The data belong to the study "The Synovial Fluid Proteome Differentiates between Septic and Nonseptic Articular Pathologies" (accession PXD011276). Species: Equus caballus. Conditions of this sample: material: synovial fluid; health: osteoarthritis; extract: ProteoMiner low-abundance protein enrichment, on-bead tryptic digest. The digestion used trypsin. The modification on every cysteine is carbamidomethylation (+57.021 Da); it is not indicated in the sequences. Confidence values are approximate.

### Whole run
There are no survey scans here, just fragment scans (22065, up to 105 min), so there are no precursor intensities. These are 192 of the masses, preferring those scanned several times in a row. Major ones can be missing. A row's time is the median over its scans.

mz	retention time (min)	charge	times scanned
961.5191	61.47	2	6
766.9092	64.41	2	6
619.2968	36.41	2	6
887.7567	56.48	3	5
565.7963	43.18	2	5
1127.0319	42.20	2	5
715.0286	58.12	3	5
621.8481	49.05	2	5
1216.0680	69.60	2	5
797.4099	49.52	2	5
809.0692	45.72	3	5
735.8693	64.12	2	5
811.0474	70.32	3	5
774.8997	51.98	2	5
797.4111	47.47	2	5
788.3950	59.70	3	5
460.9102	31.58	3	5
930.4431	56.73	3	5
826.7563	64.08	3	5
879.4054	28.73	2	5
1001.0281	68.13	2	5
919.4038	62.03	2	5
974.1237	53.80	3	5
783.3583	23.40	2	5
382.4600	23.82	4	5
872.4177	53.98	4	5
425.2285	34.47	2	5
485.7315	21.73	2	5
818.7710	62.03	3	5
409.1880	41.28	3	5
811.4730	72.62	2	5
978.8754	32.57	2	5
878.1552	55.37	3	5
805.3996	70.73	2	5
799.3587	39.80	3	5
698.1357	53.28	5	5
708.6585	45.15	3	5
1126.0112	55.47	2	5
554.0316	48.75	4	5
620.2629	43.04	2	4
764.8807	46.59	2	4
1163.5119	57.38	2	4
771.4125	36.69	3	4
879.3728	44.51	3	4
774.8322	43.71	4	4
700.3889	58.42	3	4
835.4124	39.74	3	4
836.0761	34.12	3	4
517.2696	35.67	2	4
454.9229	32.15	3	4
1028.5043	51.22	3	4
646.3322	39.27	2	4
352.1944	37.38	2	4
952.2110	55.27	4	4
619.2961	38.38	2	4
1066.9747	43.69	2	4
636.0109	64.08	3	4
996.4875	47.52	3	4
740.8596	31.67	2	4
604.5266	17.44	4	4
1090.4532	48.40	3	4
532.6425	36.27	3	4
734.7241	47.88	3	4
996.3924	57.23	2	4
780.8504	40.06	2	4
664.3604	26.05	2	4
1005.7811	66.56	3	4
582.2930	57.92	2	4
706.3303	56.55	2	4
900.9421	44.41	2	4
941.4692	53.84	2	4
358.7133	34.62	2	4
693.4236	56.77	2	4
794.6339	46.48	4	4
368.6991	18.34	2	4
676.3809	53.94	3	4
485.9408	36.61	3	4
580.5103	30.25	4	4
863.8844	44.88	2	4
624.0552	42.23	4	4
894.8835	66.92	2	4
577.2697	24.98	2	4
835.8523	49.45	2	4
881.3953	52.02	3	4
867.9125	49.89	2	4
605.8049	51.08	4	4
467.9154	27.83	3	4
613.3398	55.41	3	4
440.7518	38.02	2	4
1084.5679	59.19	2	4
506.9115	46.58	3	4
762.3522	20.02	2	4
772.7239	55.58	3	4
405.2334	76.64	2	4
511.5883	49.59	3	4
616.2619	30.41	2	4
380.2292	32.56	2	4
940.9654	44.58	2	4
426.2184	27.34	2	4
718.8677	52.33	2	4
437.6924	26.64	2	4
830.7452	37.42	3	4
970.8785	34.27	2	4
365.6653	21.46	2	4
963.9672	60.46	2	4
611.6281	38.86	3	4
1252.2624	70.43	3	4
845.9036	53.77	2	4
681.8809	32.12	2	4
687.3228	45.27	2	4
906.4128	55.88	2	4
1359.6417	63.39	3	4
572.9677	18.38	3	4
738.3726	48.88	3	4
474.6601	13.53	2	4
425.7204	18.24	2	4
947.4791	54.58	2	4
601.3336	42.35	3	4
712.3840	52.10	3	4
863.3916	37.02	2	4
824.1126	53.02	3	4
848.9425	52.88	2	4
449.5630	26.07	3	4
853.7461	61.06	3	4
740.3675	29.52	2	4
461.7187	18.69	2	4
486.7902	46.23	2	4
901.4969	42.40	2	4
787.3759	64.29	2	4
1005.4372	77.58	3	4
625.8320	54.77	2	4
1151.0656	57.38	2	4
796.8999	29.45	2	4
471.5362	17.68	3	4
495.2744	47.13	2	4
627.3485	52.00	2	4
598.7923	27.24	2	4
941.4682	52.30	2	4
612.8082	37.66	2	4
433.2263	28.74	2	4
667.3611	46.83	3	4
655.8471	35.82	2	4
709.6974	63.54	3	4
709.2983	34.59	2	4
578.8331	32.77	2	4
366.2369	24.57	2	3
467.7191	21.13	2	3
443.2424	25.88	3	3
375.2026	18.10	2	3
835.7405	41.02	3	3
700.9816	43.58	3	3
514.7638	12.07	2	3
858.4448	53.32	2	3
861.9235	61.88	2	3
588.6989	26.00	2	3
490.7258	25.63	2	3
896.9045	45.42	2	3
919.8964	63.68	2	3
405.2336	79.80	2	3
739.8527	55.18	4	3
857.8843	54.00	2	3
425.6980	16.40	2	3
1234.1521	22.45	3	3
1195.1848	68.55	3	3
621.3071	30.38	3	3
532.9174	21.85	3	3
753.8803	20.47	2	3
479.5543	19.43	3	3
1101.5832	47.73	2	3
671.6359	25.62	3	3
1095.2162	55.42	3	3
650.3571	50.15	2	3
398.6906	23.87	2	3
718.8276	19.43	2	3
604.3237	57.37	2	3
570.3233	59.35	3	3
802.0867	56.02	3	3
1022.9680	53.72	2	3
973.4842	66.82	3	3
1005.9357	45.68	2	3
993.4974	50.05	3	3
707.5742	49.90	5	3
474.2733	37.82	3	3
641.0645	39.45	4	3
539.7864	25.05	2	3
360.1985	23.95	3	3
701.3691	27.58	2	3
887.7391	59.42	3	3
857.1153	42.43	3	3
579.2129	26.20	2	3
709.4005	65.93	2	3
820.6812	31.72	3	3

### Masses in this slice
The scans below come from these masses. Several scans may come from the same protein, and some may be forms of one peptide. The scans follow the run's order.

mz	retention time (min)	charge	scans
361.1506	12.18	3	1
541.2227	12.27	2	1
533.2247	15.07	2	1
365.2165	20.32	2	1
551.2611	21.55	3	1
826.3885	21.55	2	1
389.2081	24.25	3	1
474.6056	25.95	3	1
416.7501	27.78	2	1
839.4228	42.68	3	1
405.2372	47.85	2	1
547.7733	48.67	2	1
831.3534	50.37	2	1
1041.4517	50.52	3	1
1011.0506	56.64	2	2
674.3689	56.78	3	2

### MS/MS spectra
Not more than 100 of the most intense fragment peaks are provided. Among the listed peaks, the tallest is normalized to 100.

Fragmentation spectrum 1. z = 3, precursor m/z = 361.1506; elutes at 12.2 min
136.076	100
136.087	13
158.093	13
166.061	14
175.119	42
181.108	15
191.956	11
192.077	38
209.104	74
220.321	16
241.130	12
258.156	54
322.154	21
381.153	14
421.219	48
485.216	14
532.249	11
Possible peptides:
#1 AHGDSEYM(+15.99)R, probability 99%
Interpreted peaks: 175.119 y1 +R, 322.154 y2 +M(+15.99), 485.216 y3 +Y, 209.104 b2 +AH, 381.153 b4 +GD, 158.093 y1-NH3, 258.156 y2-CH4SO, 421.219 y3-CH4SO, 181.108 a2, 136.076 immonium Y

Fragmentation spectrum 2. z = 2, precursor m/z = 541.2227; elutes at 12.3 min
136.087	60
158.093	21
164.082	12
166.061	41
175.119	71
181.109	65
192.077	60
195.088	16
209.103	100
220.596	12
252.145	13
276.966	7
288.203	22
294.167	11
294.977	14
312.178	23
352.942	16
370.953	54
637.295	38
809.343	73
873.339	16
Possible peptides:
#1 AHGDSEYM(+15.99)R, probability 90%
Interpreted peaks: 175.119 y1 +R, 873.339 y7, 209.103 b2 +AH, 158.093 y1-NH3, 637.295 y5-CH4SO, 809.343 y7-CH4SO, 181.109 a2

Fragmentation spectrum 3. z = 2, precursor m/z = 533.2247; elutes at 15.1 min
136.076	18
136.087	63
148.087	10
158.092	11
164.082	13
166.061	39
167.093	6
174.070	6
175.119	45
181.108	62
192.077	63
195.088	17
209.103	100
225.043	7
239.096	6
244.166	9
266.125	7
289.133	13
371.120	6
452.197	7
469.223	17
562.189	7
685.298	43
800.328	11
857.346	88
Relative to scan 1, this peptide measures about 16.00 Da lighter. Shared peaks include that scan's b2 and y1. Shifted by that mass: that scan's y3 to 469.223.
Possible peptides:
#1 AHGDSEYMR, probability 99%
Interpreted peaks: 175.119 y1 +R, 469.223 y3 +YM, 685.298 y5 +SE, 800.328 y6 +D, 857.346 y7 +G, 209.103 b2 +AH, 266.125 b3 +G, 158.092 y1-NH3, 289.133 y2-NH3, 452.197 y3-NH3, 181.108 a2, 167.093 internal HG-CO, 195.088 internal HG, 136.076 immonium Y

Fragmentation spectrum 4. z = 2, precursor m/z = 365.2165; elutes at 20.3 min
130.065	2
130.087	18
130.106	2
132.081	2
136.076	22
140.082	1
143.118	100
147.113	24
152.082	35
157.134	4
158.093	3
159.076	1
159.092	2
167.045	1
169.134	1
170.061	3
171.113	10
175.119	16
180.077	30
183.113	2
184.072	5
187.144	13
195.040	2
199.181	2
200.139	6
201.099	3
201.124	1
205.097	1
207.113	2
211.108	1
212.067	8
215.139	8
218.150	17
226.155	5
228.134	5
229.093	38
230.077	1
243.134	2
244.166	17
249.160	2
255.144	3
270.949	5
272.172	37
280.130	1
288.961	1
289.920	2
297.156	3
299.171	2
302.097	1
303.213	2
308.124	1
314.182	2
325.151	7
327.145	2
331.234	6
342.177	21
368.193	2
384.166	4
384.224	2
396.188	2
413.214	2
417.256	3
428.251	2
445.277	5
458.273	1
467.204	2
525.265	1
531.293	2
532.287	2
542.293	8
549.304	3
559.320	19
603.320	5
Possible peptides:
#1 GLNNLAK, probability 85%
Interpreted peaks: 147.113 y1 +K, 218.150 y2 +A, 331.234 y3 +L, 445.277 y4 +N, 559.320 y5 +N, 171.113 b2 +GL, 130.087 y1-NH3, 200.139 y2-H2O, 201.124 y2-NH3, 428.251 y4-NH3, 542.293 y5-NH3, 143.118 a2, 299.171 internal NLA, 342.177 internal LNN, 413.214 internal NNLA

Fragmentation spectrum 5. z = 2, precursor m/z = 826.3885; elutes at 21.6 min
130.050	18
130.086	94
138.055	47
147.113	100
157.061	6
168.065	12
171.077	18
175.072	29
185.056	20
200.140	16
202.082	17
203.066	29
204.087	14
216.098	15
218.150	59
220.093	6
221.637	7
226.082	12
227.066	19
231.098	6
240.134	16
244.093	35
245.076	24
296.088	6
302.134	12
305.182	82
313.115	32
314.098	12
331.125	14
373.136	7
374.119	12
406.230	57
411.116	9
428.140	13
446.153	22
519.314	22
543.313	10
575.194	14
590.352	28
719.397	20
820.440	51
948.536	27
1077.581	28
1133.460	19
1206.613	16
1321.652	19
Possible peptides:
#1 DSQDEEKTEALTSAK, probability 99%
Interpreted peaks: 147.113 y1 +K, 218.150 y2 +A, 305.182 y3 +S, 406.230 y4 +T, 519.314 y5 +L, 590.352 y6 +A, 719.397 y7 +E, 820.440 y8 +T, 948.536 y9 +K, 1077.581 y10 +E, 1206.613 y11 +E, 1321.652 y12 +D, 203.066 b2 +DS, 331.125 b3 +Q, 446.153 b4 +D, 575.194 b5 +E, 1133.460 b10, 130.086 y1-NH3, 200.140 y2-H2O, 185.056 b2-H2O, 313.115 b3-H2O, 314.098 b3-NH3, 428.140 b4-H2O, 175.072 a2, 216.098 internal SQ, 227.066 internal DE-H2O, 231.098 internal TE, 244.093 internal QD, 245.076 internal DE, 302.134 internal TEA, 373.136 internal QDE, 374.119 internal DEE

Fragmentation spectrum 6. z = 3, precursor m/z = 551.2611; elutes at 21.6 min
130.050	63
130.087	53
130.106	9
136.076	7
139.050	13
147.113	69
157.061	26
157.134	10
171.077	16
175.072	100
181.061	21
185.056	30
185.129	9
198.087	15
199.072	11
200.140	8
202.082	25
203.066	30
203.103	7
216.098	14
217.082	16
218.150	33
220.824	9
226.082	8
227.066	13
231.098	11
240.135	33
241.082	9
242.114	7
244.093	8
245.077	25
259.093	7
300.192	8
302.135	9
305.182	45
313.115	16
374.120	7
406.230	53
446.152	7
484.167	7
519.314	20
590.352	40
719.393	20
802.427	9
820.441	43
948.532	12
The same neutral mass as scan 5, in a different charge state and at about the same time. The peaks in common include that scan's y2, y3, y4, y5, y6, y7, y8 and y9.
Possible peptides:
#1 DSQDEEKTEALTSAK, probability 99%
Interpreted peaks: 147.113 y1 +K, 218.150 y2 +A, 305.182 y3 +S, 406.230 y4 +T, 519.314 y5 +L, 590.352 y6 +A, 719.393 y7 +E, 820.441 y8 +T, 948.532 y9 +K, 203.066 b2 +DS, 446.152 b4 +QD, 130.087 y1-NH3, 200.140 y2-H2O, 802.427 y8-H2O, 185.056 b2-H2O, 313.115 b3-H2O, 175.072 a2, 157.134 internal AL-CO, 185.129 internal AL, 198.087 internal SQ-H2O, 203.103 internal TE-CO, 216.098 internal SQ, 217.082 internal DE-CO, 227.066 internal DE-H2O, 231.098 internal TE, 241.082 internal EE-H2O, 244.093 internal QD, 245.077 internal DE, 259.093 internal EE, 302.135 internal TEA, 374.120 internal DEE

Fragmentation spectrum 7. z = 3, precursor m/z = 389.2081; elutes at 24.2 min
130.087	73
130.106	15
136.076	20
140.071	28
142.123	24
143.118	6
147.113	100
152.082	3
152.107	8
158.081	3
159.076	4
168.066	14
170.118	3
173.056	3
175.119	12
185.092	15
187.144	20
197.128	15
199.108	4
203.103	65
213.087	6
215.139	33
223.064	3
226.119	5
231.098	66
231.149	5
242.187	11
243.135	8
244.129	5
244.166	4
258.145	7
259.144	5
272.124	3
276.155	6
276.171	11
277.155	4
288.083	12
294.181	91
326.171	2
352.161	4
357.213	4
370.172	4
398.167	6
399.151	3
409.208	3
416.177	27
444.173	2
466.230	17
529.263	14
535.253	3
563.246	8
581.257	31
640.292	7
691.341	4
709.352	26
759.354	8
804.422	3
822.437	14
Possible peptides:
#1 ITEIKDGDFK, probability 99%
Interpreted peaks: 147.113 y1 +K, 294.181 y2 +F, 409.208 y3 +D, 466.230 y4 +G, 581.257 y5 +D, 709.352 y6 +K, 822.437 y7 +I, 215.139 b2 +IT, 130.087 y1-NH3, 276.171 y2-H2O, 277.155 y2-NH3, 563.246 y5-H2O, 691.341 y6-H2O, 804.422 y7-H2O, 197.128 b2-H2O, 326.171 b3-H2O, 187.144 a2, 173.056 internal DG, 203.103 internal TE-CO, 213.087 internal TE-H2O, 231.098 internal TE, 242.187 internal IK, 243.135 internal EI, 244.129 internal KD, 288.083 internal DGD, 357.213 internal IKD, 416.177 internal KDGD

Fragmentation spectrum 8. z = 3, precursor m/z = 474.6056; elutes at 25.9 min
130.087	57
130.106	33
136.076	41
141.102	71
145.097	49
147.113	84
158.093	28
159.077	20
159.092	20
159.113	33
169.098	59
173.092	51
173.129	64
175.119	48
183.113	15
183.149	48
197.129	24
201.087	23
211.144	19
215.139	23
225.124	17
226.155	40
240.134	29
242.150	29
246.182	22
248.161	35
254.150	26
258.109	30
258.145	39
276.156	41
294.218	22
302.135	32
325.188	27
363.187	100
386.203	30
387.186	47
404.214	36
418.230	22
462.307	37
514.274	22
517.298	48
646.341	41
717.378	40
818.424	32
Possible peptides:
#1 PKPAPLTAEIQEK, probability 99%
Interpreted peaks: 147.113 y1 +K, 276.156 y2 +E, 404.214 y3 +Q, 517.298 y4 +I, 646.341 y5 +E, 717.378 y6 +A, 818.424 y7 +T, 226.155 b2 +PK, 130.087 y1-NH3, 258.145 y2-H2O, 386.203 y3-H2O, 387.186 y3-NH3, 302.135 internal TAE

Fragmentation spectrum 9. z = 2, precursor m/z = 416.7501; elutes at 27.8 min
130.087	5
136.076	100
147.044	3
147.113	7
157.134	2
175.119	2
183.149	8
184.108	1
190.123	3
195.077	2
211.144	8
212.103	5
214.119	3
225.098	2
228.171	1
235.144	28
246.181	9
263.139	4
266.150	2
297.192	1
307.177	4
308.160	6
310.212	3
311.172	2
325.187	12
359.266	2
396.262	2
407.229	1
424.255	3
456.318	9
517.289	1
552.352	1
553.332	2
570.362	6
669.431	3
Possible peptides:
#1 YVNPIVK, probability 99%
Interpreted peaks: 147.113 y1 +K, 246.181 y2 +V, 359.266 y3 +I, 456.318 y4 +P, 570.362 y5 +N, 669.431 y6 +V, 263.139 b2 +YV, 130.087 y1-NH3, 228.171 y2-H2O, 553.332 y5-NH3, 235.144 a2, 183.149 internal PI-CO, 184.108 internal NP-CO, 211.144 internal PI, 212.103 internal NP, 214.119 internal VN, 310.212 internal PIV, 311.172 internal VNP, 325.187 internal NPI, 424.255 internal VNPI, 136.076 immonium Y

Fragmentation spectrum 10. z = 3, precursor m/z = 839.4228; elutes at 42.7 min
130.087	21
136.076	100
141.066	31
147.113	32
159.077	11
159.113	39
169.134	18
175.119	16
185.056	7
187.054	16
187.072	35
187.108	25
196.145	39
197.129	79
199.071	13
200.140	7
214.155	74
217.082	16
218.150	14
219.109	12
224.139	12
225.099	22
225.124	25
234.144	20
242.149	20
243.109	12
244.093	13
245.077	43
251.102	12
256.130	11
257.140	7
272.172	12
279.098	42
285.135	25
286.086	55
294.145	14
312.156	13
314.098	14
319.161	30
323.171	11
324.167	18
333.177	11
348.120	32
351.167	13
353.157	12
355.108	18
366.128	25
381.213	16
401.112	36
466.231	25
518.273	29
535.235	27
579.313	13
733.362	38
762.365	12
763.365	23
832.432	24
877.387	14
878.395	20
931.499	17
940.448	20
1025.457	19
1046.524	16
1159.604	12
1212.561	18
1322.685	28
Possible peptides:
#1 QLSGGQNSVSHVYLDVVSQHFSK, probability 99%
Interpreted peaks: 147.113 y1 +K, 234.144 y2 +S, 381.213 y3 +F, 518.273 y4 +H, 733.362 y6 +SQ, 832.432 y7 +V, 931.499 y8 +V, 1046.524 y9 +D, 1159.604 y10 +L, 1322.685 y11 +Y, 242.149 b2 +QL, 130.087 y1-NH3, 224.139 b2-H2O, 225.124 b2-NH3, 312.156 b3-NH3, 940.448 b10-H2O, 214.155 a2, 243.109 internal GGQ, 324.167 internal VSH, 353.157 internal SQH, 136.076 immonium Y

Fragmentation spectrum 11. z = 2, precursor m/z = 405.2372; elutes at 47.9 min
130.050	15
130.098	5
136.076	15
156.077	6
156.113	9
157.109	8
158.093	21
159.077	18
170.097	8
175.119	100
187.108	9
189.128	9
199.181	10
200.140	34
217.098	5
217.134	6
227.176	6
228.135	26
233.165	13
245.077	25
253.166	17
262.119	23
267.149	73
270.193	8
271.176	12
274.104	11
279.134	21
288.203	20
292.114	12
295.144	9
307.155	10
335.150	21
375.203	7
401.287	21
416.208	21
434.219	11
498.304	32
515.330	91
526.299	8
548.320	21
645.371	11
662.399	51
Possible peptides:
#1 FFGGLLR, probability 98%
Interpreted peaks: 175.119 y1 +R, 288.203 y2 +L, 401.287 y3 +L, 515.330 y5 +GG, 662.399 y6 +F, 295.144 b2 +FF, 157.109 y1-H2O, 158.093 y1-NH3, 270.193 y2-H2O, 271.176 y2-NH3, 498.304 y5-NH3, 645.371 y6-NH3, 267.149 a2, 199.181 internal LL-CO, 227.176 internal LL, 228.135 internal GGL, 262.119 internal FGG, 375.203 internal FGGL

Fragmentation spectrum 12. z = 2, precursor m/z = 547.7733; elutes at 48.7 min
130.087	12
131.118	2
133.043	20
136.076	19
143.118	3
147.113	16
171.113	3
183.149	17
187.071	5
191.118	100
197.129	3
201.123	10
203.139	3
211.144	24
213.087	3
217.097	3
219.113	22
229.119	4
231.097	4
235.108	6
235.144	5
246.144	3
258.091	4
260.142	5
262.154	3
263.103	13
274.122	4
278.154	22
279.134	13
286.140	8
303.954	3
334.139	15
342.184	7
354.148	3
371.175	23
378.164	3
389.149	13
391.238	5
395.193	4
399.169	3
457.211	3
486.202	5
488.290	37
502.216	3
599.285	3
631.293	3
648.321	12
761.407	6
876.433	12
Possible peptides:
#1 AFDLCPLMK, probability 99%
Interpreted peaks: 147.113 y1 +K, 278.154 y2 +M, 391.238 y3 +L, 488.290 y4 +P, 648.321 y5 +C, 761.407 y6 +L, 876.433 y7 +D, 219.113 b2 +AF, 334.139 b3 +D, 130.087 y1-NH3, 260.142 y2-H2O, 631.293 y5-NH3, 191.118 a2, 183.149 internal PL-CO, 201.123 internal DL-CO, 211.144 internal PL, 229.119 internal DL, 235.108 internal FD-CO, 258.091 internal CP, 263.103 internal FD, 274.122 internal LC, 342.184 internal PLM, 371.175 internal LCP, 389.149 internal DLC, 486.202 internal DLCP, 502.216 internal CPLM, 133.043 immonium C(cam)

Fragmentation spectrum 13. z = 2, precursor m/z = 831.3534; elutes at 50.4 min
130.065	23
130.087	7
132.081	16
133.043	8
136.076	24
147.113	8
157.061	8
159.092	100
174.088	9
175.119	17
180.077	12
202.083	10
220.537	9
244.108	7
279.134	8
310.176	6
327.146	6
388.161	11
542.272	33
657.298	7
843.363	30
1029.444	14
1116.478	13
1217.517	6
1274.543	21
Possible peptides:
#1 NSWGTSWGEDGYFR, probability 99%
Interpreted peaks: 175.119 y1 +R, 542.272 y4 +GYF, 657.298 y5 +D, 843.363 y7 +GE, 1029.444 y8 +W, 1116.478 y9 +S, 1217.517 y10 +T, 1274.543 y11 +G, 202.083 b2 +NS, 388.161 b3 +W, 174.088 a2, 244.108 internal WG, 136.076 immonium Y, 159.092 immonium W

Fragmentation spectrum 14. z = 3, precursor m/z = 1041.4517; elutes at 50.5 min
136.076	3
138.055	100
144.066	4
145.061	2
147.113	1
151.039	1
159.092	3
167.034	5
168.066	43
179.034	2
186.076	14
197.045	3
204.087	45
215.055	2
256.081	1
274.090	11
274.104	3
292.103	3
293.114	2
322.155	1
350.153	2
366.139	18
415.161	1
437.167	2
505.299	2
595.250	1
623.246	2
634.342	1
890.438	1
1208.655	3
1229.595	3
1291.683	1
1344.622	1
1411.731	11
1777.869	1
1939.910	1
Possible peptides:
#1 IN(+1913.68)FSLETSLGK, probability 90%
Interpreted peaks: 147.113 y1 +K, 505.299 y5, 634.342 y6 +E, 138.055 HexNAc fragment, 144.066 HexNAc fragment, 168.066 HexNAc-2H2O, 186.076 HexNAc-H2O, 204.087 HexNAc, 274.090 NeuAc-H2O, 292.103 NeuAc, 366.139 HexHexNAc, 1208.655 Y0, 1411.731 Y1

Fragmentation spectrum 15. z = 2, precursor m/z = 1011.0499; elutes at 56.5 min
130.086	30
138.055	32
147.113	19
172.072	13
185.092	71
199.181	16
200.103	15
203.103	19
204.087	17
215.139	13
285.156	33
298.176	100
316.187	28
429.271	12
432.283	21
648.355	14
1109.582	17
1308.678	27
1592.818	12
Possible peptides:
#1 TTLINGIAQVTFNSETAIK, probability 90%
Interpreted peaks: 147.113 y1 +K, 432.283 y4 +TAI, 648.355 y6 +SE, 1109.582 y10, 1308.678 y12 +AQ, 1592.818 y15 +NGI, 203.103 b2 +TT, 316.187 b3 +L, 429.271 b4 +I, 130.086 y1-NH3, 185.092 b2-H2O, 298.176 b3-H2O, 172.072 internal NG, 200.103 internal AQ, 215.139 internal TL, 285.156 internal ING

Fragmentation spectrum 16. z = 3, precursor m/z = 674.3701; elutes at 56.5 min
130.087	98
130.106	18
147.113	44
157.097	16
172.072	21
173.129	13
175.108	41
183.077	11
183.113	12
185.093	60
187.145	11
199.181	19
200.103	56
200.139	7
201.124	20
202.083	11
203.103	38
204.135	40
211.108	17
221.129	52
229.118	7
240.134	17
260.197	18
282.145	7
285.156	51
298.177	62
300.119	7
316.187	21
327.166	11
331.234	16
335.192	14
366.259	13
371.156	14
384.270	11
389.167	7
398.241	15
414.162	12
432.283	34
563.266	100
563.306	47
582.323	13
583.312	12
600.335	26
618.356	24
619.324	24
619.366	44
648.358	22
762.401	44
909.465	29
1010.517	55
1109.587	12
The same neutral mass as scan 15, in a different charge state and at about the same time. Shared peaks include scan 15's b2, b3, y1, y4, y6 and y10.
Possible peptides:
#1 TTLINGIAQVTFNSETAIK, probability 99%
Interpreted peaks: 147.113 y1 +K, 260.197 y2 +I, 331.234 y3 +A, 432.283 y4 +T, 648.358 y6 +SE, 762.401 y7 +N, 909.465 y8 +F, 1010.517 y9 +T, 1109.587 y10 +V, 619.324 y11++ +Q, 203.103 b2 +TT, 316.187 b3 +L, 600.335 b6 +ING, 130.087 y1-NH3, 185.093 b2-H2O, 298.177 b3-H2O, 582.323 b6-H2O, 583.312 b6-NH3, 175.108 a2, 172.072 internal NG, 173.129 internal VT-CO, 183.113 internal VT-H2O, 200.103 internal AQ, 201.124 internal VT, 202.083 internal NS, 285.156 internal ING, 389.167 internal SETA, 398.241 internal LING

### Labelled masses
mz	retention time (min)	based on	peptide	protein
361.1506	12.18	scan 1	AHGDSEYM(+15.99)R	Complement C5 (A0A9L0RMF3)
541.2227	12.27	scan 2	AHGDSEYM(+15.99)R	Complement C5 (A0A9L0RMF3)
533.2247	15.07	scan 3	AHGDSEYMR	Complement C5 (A0A9L0RMF3)
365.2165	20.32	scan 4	GLNNLAK	DCN
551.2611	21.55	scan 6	DSQDEEKTEALTSAK	GSN
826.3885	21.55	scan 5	DSQDEEKTEALTSAK	GSN
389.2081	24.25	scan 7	ITEIKDGDFK	DCN
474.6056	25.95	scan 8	PKPAPLTAEIQEK	CTSC
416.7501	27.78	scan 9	YVNPIVK	Complement C5 (A0A9L0RMF3)
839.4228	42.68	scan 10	QLSGGQNSVSHVYLDVVSQHFSK	Complement C5 (A0A9L0RMF3)
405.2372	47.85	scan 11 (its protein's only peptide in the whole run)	FFGGLLR	P3H1 (rests on one peptide)
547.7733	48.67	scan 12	AFDLCPLMK	Complement C5 (A0A9L0RMF3)
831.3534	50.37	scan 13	NSWGTSWGEDGYFR	CTSC
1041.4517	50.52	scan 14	IN(+1913.68)FSLETSLGK	Complement C5 (A0A9L0RMF3)
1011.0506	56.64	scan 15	TTLINGIAQVTFNSETAIK	Complement C5 (A0A9L0RMF3)
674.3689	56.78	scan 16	TTLINGIAQVTFNSETAIK	Complement C5 (A0A9L0RMF3)

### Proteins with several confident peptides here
- Scans 1, 2, 3, 9, 10, 12, 14, 15 and 16: 6 peptides of Complement C5 (C5, A0A9L0RMF3). These scans cover residues 91-113, 290-308, 910-920, 1155-1163, 1266-1272 and 1393-1401 of its 1679 residues.
- Scans 4 and 7: 2 peptides of Decorin (DCN, O46542). These scans cover residues 94-103 and 244-250 of its 360 residues.
- Scans 8 and 13: 2 peptides of Dipeptidyl peptidase 1 (CTSC, A0A3Q2LHV6). These scans cover residues 315-327 and 527-540 of its 563 residues.